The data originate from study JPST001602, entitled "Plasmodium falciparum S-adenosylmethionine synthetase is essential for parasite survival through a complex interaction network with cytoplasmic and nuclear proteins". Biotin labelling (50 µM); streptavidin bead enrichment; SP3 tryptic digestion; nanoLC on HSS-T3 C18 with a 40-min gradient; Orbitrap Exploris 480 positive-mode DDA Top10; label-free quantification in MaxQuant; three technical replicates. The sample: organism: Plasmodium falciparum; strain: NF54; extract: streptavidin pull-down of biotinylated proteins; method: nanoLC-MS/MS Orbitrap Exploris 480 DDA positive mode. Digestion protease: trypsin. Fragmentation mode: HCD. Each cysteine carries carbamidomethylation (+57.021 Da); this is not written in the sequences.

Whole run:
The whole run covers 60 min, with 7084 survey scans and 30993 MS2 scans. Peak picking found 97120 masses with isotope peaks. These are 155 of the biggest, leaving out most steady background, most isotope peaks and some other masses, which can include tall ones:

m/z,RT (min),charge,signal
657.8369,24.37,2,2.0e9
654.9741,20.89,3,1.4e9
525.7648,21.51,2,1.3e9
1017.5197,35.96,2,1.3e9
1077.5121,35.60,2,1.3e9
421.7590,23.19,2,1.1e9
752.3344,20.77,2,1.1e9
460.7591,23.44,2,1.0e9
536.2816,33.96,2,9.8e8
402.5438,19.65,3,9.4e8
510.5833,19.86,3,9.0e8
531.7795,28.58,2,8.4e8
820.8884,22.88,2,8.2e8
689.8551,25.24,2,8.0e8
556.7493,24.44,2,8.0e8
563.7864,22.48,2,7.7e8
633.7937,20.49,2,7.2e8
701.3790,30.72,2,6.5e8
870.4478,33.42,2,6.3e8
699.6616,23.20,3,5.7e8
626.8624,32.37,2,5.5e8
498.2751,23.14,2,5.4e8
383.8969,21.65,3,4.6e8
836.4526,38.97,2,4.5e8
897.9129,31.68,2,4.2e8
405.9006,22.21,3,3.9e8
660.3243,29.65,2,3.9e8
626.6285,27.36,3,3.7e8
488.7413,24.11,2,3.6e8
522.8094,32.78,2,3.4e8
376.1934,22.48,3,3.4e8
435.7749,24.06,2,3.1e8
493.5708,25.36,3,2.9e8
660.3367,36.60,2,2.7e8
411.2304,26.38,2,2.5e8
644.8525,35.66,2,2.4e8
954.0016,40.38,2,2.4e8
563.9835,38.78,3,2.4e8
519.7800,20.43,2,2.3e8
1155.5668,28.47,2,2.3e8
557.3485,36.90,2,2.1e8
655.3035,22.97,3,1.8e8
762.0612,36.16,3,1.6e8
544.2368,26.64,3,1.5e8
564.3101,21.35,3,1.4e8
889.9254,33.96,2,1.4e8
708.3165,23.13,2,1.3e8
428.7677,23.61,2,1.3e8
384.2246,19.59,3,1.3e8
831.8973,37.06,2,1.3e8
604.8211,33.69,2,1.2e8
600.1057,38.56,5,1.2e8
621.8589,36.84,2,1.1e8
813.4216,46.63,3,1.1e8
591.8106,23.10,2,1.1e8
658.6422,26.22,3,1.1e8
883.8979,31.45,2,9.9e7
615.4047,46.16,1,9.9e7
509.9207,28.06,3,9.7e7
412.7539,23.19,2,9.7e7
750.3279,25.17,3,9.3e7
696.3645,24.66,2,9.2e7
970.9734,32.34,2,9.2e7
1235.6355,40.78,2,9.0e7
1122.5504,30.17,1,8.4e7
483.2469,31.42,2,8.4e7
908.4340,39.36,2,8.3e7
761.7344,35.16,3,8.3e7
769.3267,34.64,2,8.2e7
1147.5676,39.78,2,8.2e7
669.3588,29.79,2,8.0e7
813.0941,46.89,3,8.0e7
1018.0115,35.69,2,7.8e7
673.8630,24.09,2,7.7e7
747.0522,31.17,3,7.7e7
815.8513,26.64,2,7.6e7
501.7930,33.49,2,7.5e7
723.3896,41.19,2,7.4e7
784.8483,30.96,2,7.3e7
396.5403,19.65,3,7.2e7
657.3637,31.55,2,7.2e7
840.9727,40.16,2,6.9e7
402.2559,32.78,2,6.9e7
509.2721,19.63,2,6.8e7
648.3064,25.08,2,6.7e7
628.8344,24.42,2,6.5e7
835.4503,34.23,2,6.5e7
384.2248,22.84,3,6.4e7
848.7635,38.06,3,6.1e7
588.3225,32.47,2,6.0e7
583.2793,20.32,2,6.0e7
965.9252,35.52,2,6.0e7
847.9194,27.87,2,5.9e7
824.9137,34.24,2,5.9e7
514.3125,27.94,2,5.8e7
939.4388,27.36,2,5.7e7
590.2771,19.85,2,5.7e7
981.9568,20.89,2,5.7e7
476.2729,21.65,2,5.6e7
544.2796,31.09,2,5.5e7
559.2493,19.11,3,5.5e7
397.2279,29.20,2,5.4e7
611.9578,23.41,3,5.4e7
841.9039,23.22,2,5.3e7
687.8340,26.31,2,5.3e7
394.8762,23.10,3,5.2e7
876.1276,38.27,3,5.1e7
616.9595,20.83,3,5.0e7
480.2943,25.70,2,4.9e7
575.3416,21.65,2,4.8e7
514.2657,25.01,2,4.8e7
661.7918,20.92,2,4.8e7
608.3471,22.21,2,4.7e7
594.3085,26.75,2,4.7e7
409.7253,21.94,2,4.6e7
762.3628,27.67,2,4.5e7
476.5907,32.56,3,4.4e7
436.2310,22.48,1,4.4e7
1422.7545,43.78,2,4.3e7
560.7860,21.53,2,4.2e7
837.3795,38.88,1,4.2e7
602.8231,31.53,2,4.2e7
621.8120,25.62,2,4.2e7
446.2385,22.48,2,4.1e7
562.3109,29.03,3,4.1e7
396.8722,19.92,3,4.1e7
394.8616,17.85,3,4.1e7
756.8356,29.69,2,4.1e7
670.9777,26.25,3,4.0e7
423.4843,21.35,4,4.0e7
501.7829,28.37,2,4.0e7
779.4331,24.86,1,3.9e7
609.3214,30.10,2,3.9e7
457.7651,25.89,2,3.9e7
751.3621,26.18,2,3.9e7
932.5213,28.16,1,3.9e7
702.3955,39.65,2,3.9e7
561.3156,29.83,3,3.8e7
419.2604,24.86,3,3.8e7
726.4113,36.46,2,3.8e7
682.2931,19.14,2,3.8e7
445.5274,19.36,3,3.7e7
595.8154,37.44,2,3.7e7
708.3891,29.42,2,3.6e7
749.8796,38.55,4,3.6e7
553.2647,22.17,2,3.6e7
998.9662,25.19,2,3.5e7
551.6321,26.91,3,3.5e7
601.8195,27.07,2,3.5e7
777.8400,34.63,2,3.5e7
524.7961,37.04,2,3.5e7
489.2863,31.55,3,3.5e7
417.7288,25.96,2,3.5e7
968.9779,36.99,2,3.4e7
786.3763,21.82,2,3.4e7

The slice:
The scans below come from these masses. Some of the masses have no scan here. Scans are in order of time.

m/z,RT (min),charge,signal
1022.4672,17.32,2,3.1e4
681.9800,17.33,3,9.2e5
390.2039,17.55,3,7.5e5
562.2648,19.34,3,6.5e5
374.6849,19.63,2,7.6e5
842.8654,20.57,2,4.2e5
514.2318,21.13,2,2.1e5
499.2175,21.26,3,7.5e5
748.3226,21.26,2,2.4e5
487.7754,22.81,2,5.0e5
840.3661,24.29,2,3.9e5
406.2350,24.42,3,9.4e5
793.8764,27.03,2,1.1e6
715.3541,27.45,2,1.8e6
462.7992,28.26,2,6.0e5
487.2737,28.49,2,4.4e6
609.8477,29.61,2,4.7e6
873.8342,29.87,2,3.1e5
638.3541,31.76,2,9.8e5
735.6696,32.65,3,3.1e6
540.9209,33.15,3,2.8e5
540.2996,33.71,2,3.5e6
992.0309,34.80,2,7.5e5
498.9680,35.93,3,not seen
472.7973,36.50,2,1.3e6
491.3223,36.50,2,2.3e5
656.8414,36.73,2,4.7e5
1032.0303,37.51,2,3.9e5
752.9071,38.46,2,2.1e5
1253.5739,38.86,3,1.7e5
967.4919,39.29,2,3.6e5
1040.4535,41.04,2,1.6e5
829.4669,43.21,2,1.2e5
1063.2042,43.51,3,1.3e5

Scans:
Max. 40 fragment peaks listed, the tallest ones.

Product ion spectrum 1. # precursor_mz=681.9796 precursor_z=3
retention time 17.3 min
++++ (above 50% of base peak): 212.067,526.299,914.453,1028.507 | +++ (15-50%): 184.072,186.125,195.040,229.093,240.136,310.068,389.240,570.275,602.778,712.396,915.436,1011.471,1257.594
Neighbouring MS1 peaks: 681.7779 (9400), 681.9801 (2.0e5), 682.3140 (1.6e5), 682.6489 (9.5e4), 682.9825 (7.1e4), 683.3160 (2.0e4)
Proposed sequence: NNDTNVETQNDSSVHIEK [high, 90%]
Assigned peaks:
389.24	y3
526.30	y4
712.40	y6
914.45	y8
1028.51	y9
1257.59	y11
229.09	b2
1011.47	y9-NH3
570.28	y10-NH3^2+
212.07	b2-NH3

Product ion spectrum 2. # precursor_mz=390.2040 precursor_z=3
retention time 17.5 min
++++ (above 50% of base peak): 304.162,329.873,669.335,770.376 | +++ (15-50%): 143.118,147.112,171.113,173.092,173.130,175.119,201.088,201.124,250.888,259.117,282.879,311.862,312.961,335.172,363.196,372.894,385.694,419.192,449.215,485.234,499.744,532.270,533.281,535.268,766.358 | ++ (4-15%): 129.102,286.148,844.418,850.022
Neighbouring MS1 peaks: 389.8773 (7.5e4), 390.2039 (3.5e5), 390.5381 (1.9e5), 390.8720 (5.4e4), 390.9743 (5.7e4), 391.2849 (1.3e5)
Proposed sequence: VAEVTHLDER [very high, 99%]
Assigned peaks:
175.12	y1
304.16	y2
419.19	y3
532.27	y4
669.34	y5
335.17	y5^2+
770.38	y6
385.69	y6^2+
499.74	y8^2+
535.27	y9^2+
171.11	b2
286.15	y2-H2O
143.12	a2
173.09	int(AE-CO)
173.13	int(VT-CO)
201.09	int(AE)
201.12	int(VT)

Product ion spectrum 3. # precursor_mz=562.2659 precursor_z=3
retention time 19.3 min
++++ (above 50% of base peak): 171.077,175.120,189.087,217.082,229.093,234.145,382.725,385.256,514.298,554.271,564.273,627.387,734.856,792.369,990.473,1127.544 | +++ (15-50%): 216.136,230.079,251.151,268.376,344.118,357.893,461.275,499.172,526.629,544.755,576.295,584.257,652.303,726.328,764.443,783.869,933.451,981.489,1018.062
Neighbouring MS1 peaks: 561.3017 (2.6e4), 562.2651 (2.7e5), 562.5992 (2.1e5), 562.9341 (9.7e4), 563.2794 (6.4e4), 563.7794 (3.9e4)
Proposed sequence: TDNNIHGDEIDNISK [very high, 99%]
Assigned peaks:
234.15	y2
461.28	y4
576.30	y5
933.45	y8
990.47	y9
1127.54	y10
564.27	y10^2+
734.86	y13^2+
792.37	y14^2+
217.08	b2
726.33	b13^2+
216.14	y2-H2O
783.87	y14-NH3^2+
189.09	a2
229.09	int(NN)
230.08	int(DN)
251.15	int(IH)
344.12	int(DNN)

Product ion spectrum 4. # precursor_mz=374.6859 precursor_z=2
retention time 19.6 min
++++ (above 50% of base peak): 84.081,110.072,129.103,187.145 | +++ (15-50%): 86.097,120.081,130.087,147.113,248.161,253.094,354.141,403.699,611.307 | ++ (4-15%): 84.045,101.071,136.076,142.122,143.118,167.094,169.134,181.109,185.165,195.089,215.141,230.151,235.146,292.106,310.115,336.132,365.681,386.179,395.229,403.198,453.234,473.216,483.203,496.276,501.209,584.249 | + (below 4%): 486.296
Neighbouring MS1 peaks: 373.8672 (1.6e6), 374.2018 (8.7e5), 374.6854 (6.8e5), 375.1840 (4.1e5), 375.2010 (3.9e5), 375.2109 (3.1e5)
Proposed sequence: [-17.0265]-QGNAFTK [low, 50%]; alternatively anything else [low, 50%]
Assigned peaks:
147.11	y1
248.16	y2
395.23	y3
354.14	b4
501.21	b5
129.10	y1-H2O
130.09	y1-NH3
230.15	y2-H2O
336.13	b4-H2O
483.20	b5-H2O
584.25	b6-H2O
84.05	a1
473.22	a5
365.68	prec-H2O^2+
84.08	imm. K-NH3
101.07	imm. Q
120.08	imm. F

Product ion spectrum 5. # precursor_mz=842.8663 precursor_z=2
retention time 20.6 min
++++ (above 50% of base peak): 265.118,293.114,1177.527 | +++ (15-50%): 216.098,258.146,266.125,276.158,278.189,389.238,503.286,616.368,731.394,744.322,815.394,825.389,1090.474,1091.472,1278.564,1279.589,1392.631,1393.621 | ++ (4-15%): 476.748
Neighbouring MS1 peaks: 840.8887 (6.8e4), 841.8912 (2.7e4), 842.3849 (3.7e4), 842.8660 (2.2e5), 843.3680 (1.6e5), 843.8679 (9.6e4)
Proposed sequence: YENTSDDEDINIEK [very high, 99%]
Assigned peaks:
276.16	y2
389.24	y3
503.29	y4
616.37	y5
731.39	y6
1090.47	y9
1177.53	y10
1278.56	y11
1392.63	y12
293.11	b2
258.15	y2-H2O
265.12	a2
216.10	int(NT)
1091.47	y9 iso1

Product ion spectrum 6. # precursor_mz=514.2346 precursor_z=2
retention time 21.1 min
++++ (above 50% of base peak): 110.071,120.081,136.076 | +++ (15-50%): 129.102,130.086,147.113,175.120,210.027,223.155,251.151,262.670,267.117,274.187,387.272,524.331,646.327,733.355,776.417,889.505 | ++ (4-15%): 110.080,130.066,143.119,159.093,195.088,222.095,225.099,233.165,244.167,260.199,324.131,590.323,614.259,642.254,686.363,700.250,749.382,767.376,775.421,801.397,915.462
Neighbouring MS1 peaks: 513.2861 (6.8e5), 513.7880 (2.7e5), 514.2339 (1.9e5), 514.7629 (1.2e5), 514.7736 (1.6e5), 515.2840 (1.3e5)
Proposed sequence: MYSPECIK [high, 95%]
Assigned peaks:
147.11	y1
260.20	y2
646.33	y5
733.36	y6
129.10	y1-H2O
130.09	y1-NH3
267.12	a2
136.08	imm. Y

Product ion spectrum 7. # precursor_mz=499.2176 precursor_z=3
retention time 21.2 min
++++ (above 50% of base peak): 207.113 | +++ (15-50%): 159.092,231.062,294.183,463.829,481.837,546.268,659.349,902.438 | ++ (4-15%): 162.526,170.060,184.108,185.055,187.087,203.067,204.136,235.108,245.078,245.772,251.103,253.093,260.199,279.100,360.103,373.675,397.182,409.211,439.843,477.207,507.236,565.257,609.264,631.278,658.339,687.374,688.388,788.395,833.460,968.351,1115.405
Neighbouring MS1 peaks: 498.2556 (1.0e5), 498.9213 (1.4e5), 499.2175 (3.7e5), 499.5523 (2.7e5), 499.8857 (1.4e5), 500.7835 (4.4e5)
Proposed sequence: AYDDENELHDFK [very high, 99%]
Assigned peaks:
294.18	y2
409.21	y3
546.27	y4
659.35	y5
788.40	y6
902.44	y7
631.28	y10^2+
235.11	b2
507.24	y8-H2O^2+
207.11	a2
203.07	int(DD-CO)
231.06	int(DD)
245.08	int(DE)
251.10	int(YD-CO)
253.09	int(HD)
279.10	int(YD)
360.10	int(DDE)

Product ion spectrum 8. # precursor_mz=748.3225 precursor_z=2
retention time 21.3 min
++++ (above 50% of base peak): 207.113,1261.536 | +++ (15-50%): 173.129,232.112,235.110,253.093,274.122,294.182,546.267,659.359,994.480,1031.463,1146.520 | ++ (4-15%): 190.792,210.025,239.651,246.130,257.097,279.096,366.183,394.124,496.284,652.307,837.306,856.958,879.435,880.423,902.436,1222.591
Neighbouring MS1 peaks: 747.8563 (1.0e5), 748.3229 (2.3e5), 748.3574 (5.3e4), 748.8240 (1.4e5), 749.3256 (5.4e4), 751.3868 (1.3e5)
Same neutral mass as scan 7, in a different charge state and at about the same time. Recurring here: scan 7's b2, y2, y4, y5 and y7.
Proposed sequence: AYDDENELHDFK [very high, 99%]
Assigned peaks:
294.18	y2
546.27	y4
659.36	y5
902.44	y7
1031.46	y8
1146.52	y9
1261.54	y10
235.11	b2
837.31	b7
207.11	a2
253.09	int(HD)
279.10	int(YD)
394.12	int(YDD)

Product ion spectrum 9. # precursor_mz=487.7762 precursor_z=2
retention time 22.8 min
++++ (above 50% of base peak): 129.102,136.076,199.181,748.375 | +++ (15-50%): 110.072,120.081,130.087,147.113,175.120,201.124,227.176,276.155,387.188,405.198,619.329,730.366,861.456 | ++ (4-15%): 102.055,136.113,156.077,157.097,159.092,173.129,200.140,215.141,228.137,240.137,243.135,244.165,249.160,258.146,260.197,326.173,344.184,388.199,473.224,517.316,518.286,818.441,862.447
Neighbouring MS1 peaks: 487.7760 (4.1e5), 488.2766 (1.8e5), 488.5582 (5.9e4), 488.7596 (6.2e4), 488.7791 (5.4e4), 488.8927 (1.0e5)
Proposed sequence: ILETLEEK [very high, 99%]
Assigned peaks:
147.11	y1
276.16	y2
405.20	y3
518.29	y4
619.33	y5
748.38	y6
861.46	y7
227.18	b2
129.10	y1-H2O
130.09	y1-NH3
258.15	y2-H2O
387.19	y3-H2O
730.37	y6-H2O
199.18	a2
215.14	int(TL)
243.14	int(LE)
326.17	int(LET-H2O)
344.18	int(LET)
473.22	int(ETLE)
102.06	imm. E

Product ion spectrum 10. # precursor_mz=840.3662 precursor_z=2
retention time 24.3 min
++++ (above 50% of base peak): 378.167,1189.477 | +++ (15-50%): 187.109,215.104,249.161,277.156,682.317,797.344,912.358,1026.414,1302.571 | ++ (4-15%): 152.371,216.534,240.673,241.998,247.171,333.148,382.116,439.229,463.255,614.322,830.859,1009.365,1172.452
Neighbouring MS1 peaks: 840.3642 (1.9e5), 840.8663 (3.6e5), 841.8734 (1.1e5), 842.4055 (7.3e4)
Proposed sequence: DVYIYNDDQDYTR [very high, 99%]
Assigned peaks:
439.23	y3
682.32	y5
797.34	y6
1026.41	y8
1189.48	y9
1302.57	y10
215.10	b2
378.17	b3
1172.45	y9-NH3
187.11	a2
249.16	int(YI-CO)
277.16	int(YI)

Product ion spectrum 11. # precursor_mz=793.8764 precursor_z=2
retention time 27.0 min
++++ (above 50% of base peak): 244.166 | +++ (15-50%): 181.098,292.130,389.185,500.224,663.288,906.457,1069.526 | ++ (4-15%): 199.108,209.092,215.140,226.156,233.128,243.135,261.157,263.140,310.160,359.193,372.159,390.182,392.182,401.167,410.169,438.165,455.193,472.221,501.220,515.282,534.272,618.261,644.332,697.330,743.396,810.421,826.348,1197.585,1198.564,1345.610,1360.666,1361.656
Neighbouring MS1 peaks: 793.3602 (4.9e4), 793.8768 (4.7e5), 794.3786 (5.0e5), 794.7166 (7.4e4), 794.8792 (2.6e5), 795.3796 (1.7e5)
Proposed sequence: EPYQYYVEGVDPK [very high, 99%]
Assigned peaks:
244.17	y2
359.19	y3
515.28	y5
644.33	y6
743.40	y7
906.46	y8
1069.53	y9
1197.59	y10
226.16	y2-H2O
209.09	b2-H2O
372.16	b3-H2O
663.29	b5-H2O
826.35	b6-H2O
199.11	a2
263.14	int(YV)
292.13	int(YQ)
389.19	int(PYQ)
392.18	int(YVE)
401.17	int(EGVD)
455.19	int(YQY)
618.26	int(YQYY)

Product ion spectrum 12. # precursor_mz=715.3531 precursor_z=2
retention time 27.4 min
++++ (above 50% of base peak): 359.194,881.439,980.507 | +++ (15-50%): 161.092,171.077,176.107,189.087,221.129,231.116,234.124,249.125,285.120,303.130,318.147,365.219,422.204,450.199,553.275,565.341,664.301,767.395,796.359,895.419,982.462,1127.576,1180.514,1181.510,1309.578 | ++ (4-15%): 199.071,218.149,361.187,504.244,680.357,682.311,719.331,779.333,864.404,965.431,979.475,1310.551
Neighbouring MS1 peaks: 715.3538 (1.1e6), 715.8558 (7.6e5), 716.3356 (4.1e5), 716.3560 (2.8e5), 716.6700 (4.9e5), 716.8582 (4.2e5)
Proposed sequence: STNFVNSDTVFAK [very high, 99%]
Assigned peaks:
218.15	y2
365.22	y3
565.34	y5
680.36	y6
767.40	y7
881.44	y8
980.51	y9
1127.58	y10
189.09	b2
303.13	b3
450.20	b4
864.40	y8-NH3
171.08	b2-H2O
285.12	b3-H2O
161.09	a2
422.20	a4
361.19	int(NFV)

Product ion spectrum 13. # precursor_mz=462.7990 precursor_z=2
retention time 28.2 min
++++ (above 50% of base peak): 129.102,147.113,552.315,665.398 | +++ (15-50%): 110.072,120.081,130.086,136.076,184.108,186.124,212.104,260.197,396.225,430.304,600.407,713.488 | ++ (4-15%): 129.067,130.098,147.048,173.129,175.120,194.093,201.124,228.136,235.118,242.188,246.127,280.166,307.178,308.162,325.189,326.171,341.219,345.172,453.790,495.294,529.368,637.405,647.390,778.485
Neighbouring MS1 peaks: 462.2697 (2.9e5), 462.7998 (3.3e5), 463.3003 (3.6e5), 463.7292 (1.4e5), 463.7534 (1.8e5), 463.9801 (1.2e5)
Proposed sequence: QT[-18.0106]IAVGIIK [high, 90%]
Assigned peaks:
147.11	y1
260.20	y2
430.30	y4
529.37	y5
600.41	y6
713.49	y7
212.10	b2
325.19	b3
396.23	b4
495.29	b5
552.32	b6
665.40	b7
778.49	b8
129.10	y1-H2O
130.09	y1-NH3
242.19	y2-H2O
194.09	b2-H2O
307.18	b3-H2O
308.16	b3-NH3
647.39	b7-H2O
184.11	a2
637.41	a7
453.79	prec-H2O^2+
228.14	int(AVG)
341.22	int(IAVG)

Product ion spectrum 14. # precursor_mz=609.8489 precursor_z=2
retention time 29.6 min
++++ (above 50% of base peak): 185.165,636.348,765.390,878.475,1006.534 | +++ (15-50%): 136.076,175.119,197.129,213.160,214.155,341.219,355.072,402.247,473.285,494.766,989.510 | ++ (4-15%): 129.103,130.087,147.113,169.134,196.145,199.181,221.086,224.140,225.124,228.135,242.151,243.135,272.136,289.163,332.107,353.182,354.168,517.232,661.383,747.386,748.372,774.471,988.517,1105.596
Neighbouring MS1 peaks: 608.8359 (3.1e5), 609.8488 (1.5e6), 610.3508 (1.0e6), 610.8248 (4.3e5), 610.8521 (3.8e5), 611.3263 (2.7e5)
Proposed sequence: LVQIEYALNR [very high, 99%]
Assigned peaks:
175.12	y1
289.16	y2
402.25	y3
473.29	y4
636.35	y5
765.39	y6
878.48	y7
1006.53	y8
1105.60	y9
213.16	b2
341.22	b3
272.14	y2-NH3
747.39	y6-H2O
988.52	y8-H2O
989.51	y8-NH3
494.77	y8-H2O^2+
185.17	a2
214.16	int(QI-CO)
225.12	int(IE-H2O)
228.14	int(VQ)
242.15	int(QI)
243.14	int(IE)
136.08	imm. Y

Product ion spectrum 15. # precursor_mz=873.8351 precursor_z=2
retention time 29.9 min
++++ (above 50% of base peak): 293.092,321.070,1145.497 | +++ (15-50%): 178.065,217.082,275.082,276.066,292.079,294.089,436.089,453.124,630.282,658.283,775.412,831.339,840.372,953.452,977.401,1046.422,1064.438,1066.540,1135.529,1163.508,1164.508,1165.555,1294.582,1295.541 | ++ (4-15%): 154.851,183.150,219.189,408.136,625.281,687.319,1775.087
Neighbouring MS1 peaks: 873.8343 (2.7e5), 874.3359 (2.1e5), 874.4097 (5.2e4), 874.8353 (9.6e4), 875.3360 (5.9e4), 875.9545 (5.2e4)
Proposed sequence: DEYLHGDFSVMCCN [very high, 99%]
Assigned peaks:
293.09	y2
453.12	y3
408.14	b3
658.28	b5
977.40	b8
1064.44	b9
1163.51	b10
275.08	y2-H2O
276.07	y2-NH3
436.09	y3-NH3
1046.42	b9-H2O
1145.50	b10-H2O
217.08	a2
292.08	int(MC)
321.07	int(CC)
1164.51	b10 iso1

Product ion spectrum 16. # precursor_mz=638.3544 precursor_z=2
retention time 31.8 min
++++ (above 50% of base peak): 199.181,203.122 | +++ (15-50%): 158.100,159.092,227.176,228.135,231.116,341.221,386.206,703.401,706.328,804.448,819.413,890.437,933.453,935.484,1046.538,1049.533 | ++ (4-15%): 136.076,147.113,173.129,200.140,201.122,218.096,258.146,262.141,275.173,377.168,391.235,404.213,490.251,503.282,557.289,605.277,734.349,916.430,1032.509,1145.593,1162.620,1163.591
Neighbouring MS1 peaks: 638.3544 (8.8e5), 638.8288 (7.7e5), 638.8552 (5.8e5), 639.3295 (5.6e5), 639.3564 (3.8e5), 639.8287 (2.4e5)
Proposed sequence: ILNMTSLVEQK [very high, 99%]
Assigned peaks:
147.11	y1
275.17	y2
404.21	y3
503.28	y4
703.40	y6
804.45	y7
935.48	y8
1049.53	y9
1162.62	y10
227.18	b2
341.22	b3
258.15	y2-NH3
386.21	y3-H2O
1032.51	y9-NH3
1145.59	y10-NH3
199.18	a2

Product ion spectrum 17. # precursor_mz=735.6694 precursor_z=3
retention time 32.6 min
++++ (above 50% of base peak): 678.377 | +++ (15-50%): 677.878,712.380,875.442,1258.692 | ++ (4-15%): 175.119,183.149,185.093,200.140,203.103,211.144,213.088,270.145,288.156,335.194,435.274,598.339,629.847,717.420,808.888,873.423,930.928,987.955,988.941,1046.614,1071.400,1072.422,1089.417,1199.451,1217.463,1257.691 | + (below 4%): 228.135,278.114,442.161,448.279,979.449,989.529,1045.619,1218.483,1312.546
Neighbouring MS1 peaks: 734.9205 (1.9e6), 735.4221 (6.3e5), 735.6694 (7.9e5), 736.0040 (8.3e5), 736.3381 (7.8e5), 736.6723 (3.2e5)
Proposed sequence: ETNDENRDDQIYNYFLR [very high, 99%]
Assigned peaks:
175.12	y1
435.27	y3
598.34	y4
712.38	y5
875.44	y6
808.89	y12^2+
873.42	y13^2+
930.93	y14^2+
987.96	y15^2+
1089.42	b9
1217.46	b10
979.45	y15-NH3^2+
213.09	b2-H2O
442.16	b4-H2O
1071.40	b9-H2O
1199.45	b10-H2O
1312.55	b11-H2O
203.10	a2

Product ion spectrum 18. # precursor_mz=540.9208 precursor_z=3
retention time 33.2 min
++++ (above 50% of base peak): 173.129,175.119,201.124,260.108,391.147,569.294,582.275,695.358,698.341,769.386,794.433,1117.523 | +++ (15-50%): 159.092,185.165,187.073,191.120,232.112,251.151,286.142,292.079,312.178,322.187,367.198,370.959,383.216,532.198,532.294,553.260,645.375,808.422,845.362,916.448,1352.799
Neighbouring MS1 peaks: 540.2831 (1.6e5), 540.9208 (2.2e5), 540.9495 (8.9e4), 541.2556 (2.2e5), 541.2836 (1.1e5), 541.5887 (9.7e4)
Proposed sequence: MCVISNFAEWAHR [very high, 99%]
Assigned peaks:
175.12	y1
312.18	y2
383.22	y3
569.29	y4
698.34	y5
769.39	y6
916.45	y7
1117.52	y9
292.08	b2
391.15	b3
173.13	int(IS-CO)
201.12	int(IS)
232.11	int(CV-CO)
260.11	int(CV)
159.09	imm. W

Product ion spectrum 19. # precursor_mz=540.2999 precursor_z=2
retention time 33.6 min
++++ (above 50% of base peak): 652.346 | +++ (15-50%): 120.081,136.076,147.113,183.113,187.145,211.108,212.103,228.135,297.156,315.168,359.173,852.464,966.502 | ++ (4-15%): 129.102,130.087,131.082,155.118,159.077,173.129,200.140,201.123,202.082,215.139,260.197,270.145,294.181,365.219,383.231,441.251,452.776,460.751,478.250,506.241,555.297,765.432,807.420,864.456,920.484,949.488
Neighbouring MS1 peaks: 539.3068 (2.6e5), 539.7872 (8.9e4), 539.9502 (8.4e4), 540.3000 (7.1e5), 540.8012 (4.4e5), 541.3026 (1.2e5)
Proposed sequence: INSIPNFFK [very high, 99%]
Assigned peaks:
147.11	y1
294.18	y2
441.25	y3
555.30	y4
652.35	y5
765.43	y6
852.46	y7
966.50	y8
228.14	b2
315.17	b3
129.10	y1-H2O
130.09	y1-NH3
949.49	y8-NH3
211.11	b2-NH3
297.16	b3-H2O
200.14	a2
173.13	int(SI-CO)
183.11	int(SI-H2O)
201.12	int(SI)
202.08	int(NS)
212.10	int(PN)
359.17	int(PNF)
506.24	int(PNFF)
120.08	imm. F

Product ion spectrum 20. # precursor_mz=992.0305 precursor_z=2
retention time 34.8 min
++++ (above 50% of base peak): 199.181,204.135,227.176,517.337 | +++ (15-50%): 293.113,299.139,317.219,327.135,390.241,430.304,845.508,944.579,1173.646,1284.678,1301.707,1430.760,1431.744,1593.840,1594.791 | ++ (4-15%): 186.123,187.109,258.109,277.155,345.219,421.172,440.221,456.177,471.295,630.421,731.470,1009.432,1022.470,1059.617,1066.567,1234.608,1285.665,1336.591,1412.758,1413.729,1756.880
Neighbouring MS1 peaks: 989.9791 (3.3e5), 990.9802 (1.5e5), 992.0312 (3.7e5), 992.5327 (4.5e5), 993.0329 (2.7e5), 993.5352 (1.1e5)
Proposed sequence: ILYYEQNDVNTISLIGK [very high, 99%]
Assigned peaks:
204.14	y2
317.22	y3
430.30	y4
517.34	y5
630.42	y6
731.47	y7
845.51	y8
944.58	y9
1059.62	y10
1173.65	y11
1301.71	y12
1430.76	y13
1756.88	y15
227.18	b2
390.24	b3
186.12	y2-H2O
187.11	y2-NH3
1284.68	y12-NH3
1413.73	y13-NH3
199.18	a2
258.11	int(EQ)
277.16	int(LY)
293.11	int(YE)
299.14	int(YY-CO)
327.14	int(YY)
421.17	int(YEQ)
440.22	int(LYY)
456.18	int(YYE)

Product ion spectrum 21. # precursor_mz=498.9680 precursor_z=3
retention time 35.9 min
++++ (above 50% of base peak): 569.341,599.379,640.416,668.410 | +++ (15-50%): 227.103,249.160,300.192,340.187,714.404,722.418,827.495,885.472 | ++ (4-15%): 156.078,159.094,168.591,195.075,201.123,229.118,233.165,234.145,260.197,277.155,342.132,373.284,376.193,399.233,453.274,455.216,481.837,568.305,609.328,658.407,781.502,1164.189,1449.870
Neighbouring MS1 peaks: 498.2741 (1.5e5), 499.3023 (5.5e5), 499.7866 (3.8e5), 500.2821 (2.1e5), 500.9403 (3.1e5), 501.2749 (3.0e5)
Proposed sequence: RLELGVLDPEIIK [very high, 99%]
Assigned peaks:
260.20	y2
373.28	y3
599.38	y5
300.19	y5^2+
714.40	y6
827.50	y7
399.23	b3
569.34	b5
668.41	b6
781.50	b7
640.42	a6
201.12	int(LD-CO)
227.10	int(PE)
229.12	int(LD)
340.19	int(PEI)
342.13	int(DPE)
453.27	int(PEII)
455.22	int(LDPE)

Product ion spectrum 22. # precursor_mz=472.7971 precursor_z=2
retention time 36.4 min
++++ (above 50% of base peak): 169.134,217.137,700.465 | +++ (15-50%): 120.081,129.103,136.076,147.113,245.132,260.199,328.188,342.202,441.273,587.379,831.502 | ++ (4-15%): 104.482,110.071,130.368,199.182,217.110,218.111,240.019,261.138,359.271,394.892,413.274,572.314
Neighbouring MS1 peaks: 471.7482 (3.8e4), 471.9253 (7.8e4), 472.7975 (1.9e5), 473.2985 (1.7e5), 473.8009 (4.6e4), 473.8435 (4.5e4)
Proposed sequence: IMIIDVIK [very high, 99%]
Assigned peaks:
147.11	y1
260.20	y2
359.27	y3
587.38	y5
700.47	y6
831.50	y7
245.13	b2
129.10	y1-H2O
217.14	a2
328.19	int(IDV)
342.20	int(IID)
441.27	int(IIDV)

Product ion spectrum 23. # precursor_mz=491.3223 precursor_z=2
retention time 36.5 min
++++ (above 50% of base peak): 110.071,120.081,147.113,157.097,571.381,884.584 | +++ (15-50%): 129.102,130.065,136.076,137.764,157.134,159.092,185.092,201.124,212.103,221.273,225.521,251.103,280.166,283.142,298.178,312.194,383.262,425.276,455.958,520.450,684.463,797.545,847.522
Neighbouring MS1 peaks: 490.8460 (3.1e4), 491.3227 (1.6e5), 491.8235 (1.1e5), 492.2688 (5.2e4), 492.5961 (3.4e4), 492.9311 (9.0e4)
Proposed sequence: PSLLPTILK [very high, 99%]
Assigned peaks:
147.11	y1
571.38	y5
684.46	y6
797.55	y7
884.58	y8
185.09	b2
298.18	b3
129.10	y1-H2O
280.17	b3-H2O
157.10	a2
201.12	int(SL)
312.19	int(LPT)
425.28	int(LLPT)

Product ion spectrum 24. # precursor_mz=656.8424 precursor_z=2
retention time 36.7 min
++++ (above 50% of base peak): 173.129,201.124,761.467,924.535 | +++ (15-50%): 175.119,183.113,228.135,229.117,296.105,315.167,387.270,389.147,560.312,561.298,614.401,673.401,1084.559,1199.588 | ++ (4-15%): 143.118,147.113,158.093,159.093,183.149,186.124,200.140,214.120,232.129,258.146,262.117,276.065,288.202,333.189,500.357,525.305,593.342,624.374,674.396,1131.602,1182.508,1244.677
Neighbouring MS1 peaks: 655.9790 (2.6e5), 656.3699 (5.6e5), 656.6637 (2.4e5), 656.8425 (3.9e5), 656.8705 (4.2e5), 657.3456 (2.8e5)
Proposed sequence: LDCYFNIVLR [very high, 99%]
Assigned peaks:
175.12	y1
288.20	y2
387.27	y3
500.36	y4
614.40	y5
761.47	y6
924.54	y7
1084.56	y8
1199.59	y9
229.12	b2
389.15	b3
158.09	y1-NH3
201.12	a2
200.14	int(NI-CO)
228.14	int(NI)
262.12	int(FN)
276.07	int(DC)

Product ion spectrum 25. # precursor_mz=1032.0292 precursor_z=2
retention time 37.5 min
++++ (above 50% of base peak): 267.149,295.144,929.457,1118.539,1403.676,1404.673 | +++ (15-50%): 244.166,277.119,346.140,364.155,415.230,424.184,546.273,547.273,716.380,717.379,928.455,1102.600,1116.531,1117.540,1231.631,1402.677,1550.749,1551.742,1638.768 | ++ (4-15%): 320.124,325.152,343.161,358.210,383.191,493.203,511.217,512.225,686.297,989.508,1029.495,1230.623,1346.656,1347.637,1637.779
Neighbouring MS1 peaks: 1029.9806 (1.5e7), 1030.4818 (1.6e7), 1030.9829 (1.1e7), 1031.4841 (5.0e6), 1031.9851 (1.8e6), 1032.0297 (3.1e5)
Proposed sequence: EVNVENYLLECNNIIVK [low, 60%]; alternatively anything else [low, 40%]
Assigned peaks:
989.51	y8
1102.60	y9
343.16	b3
325.15	b3-H2O

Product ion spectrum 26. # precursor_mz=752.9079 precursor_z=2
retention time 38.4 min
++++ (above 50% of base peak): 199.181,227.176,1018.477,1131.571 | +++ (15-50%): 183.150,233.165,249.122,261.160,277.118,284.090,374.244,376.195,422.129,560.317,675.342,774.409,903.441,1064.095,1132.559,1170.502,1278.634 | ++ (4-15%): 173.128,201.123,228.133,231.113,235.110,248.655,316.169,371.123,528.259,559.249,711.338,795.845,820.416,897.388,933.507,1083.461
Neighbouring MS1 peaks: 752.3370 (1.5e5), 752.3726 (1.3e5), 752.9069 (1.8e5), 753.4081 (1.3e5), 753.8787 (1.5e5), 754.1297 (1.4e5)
Proposed sequence: ILFIDEVDAIGGSR [very high, 99%]
Assigned peaks:
376.20	y4
560.32	y6
675.34	y7
774.41	y8
903.44	y9
1018.48	y10
1131.57	y11
1278.63	y12
227.18	b2
374.24	b3
199.18	a2
228.13	int(IGG)
233.17	int(LF-CO)
261.16	int(LF)

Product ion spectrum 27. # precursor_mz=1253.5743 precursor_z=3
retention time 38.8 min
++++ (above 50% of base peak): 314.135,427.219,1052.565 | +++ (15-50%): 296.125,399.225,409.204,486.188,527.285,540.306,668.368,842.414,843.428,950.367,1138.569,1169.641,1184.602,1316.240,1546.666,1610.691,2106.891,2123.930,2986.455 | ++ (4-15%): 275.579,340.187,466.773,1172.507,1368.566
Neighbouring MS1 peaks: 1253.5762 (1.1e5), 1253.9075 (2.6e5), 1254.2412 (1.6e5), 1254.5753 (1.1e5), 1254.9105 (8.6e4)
Proposed sequence: SPELIGAGDQGIMFGYATDETENYM[+15.9949]PLTHHYATL [very low, 35%]; alternatively SPELIGAGDQGIM[+15.9949]FGYATDETENYMPLTHHYATL [very low, 20%]; alternatively anything else [low, 45%]
Assigned peaks (first sequence):
842.41	y7
1052.57	y9
314.14	b3
427.22	b4
540.31	b5
668.37	b7
1138.57	b12
296.13	b3-H2O
409.20	b4-H2O
399.23	a4
340.19	int(PEL)

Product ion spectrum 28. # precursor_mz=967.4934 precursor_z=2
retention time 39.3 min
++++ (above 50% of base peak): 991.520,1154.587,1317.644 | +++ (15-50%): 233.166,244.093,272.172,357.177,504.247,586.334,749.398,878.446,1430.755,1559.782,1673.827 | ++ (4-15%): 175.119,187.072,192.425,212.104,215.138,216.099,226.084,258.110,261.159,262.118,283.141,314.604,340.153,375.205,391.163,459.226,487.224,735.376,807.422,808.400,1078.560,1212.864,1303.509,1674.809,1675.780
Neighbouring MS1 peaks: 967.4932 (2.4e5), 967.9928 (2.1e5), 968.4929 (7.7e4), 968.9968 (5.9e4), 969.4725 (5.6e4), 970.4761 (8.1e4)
Proposed sequence: IFNELYYLEYSNIPR [very high, 99%]
Assigned peaks:
175.12	y1
272.17	y2
586.33	y5
749.40	y6
878.45	y7
991.52	y8
1154.59	y9
1317.64	y10
1430.76	y11
1559.78	y12
1673.83	y13
261.16	b2
375.21	b3
504.25	b4
487.22	b4-NH3
233.17	a2
216.10	int(NE-CO)
226.08	int(NE-H2O)
244.09	int(NE)
262.12	int(FN)
357.18	int(NEL)
391.16	int(FNE)

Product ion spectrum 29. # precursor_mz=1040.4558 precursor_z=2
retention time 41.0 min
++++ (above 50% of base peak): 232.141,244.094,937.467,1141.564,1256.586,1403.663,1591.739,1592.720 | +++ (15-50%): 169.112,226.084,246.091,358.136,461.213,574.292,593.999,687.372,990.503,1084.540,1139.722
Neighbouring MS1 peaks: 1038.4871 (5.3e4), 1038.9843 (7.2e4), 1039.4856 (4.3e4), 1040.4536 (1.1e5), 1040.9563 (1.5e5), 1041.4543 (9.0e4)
Proposed sequence: NENMGMFDGFSYIINDGR [very high, 99%]
Assigned peaks:
232.14	y2
461.21	y4
574.29	y5
687.37	y6
937.47	y8
1084.54	y9
1141.56	y10
1256.59	y11
1403.66	y12
1591.74	y14
244.09	b2
358.14	b3
226.08	b2-H2O
246.09	int(NM)

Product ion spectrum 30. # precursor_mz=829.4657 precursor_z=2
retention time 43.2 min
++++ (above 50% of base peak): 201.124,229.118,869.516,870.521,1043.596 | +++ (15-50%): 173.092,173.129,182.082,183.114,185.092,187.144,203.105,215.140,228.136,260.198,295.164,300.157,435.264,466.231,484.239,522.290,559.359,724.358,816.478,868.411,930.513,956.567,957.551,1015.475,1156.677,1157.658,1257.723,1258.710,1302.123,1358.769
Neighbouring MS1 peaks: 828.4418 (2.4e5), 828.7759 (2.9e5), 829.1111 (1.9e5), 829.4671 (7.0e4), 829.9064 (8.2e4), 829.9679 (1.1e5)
Proposed sequence: DIATTILNEQWIIK [very high, 99%]
Assigned peaks:
260.20	y2
559.36	y4
930.51	y7
1043.60	y8
522.29	y8^2+
1156.68	y9
1257.72	y10
1358.77	y11
229.12	b2
300.16	b3
484.24	b5-H2O
201.12	a2
173.09	int(AT)
185.09	int(TT-H2O)
187.14	int(TI-CO)
203.11	int(TT)
215.14	int(TI)
228.14	int(LN)

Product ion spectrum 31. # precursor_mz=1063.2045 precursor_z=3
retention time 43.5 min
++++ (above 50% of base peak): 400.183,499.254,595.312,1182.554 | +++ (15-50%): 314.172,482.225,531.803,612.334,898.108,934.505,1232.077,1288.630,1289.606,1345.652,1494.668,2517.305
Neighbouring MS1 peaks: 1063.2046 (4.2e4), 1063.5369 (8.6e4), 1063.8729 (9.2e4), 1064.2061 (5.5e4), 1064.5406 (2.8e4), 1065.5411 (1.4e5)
Proposed sequence: ANVDVIIVN[+0.9840]GAISDIAQHFCDTNNIMTLK [low, 40%]; alternatively anything else [low, 60%]
Assigned peaks:
934.51	y8
1182.55	y21^2+
1288.63	y23^2+
400.18	b4
499.25	b5
612.33	b6
482.23	b5-NH3
595.31	b6-NH3
314.17	int(VDV)

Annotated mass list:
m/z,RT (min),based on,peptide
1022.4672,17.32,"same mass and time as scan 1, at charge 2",NNDTNVETQNDSSVHIEK
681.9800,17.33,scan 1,NNDTNVETQNDSSVHIEK
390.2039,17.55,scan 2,VAEVTHLDER
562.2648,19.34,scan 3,TDNNIHGDEIDNISK
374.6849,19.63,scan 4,[-17.0265]-QGNAFTK (uncertain)
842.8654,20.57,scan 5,YENTSDDEDINIEK
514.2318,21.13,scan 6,MYSPECIK
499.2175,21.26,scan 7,AYDDENELHDFK
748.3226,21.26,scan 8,AYDDENELHDFK
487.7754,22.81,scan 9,ILETLEEK
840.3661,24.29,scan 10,DVYIYNDDQDYTR
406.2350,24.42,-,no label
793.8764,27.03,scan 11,EPYQYYVEGVDPK
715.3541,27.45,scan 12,STNFVNSDTVFAK
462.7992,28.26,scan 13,QT[-18.0106]IAVGIIK
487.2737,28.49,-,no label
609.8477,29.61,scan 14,LVQIEYALNR
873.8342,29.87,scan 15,DEYLHGDFSVMCCN
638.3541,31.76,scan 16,ILNMTSLVEQK
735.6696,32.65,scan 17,ETNDENRDDQIYNYFLR
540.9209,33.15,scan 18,MCVISNFAEWAHR
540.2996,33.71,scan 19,INSIPNFFK
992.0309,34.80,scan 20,ILYYEQNDVNTISLIGK
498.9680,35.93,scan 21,RLELGVLDPEIIK
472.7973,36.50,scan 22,IMIIDVIK
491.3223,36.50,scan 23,PSLLPTILK
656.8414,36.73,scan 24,LDCYFNIVLR
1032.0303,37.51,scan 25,EVNVENYLLECNNIIVK (uncertain)
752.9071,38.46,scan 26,ILFIDEVDAIGGSR
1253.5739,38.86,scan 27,SPELIGAGDQGIMFGYATDETENYM[+15.9949]PLTHHYATL (only a guess)
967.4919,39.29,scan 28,IFNELYYLEYSNIPR
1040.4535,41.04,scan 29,NENMGMFDGFSYIINDGR
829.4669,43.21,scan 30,DIATTILNEQWIIK
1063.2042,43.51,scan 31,ANVDVIIVN[+0.9840]GAISDIAQHFCDTNNIMTLK (only a guess)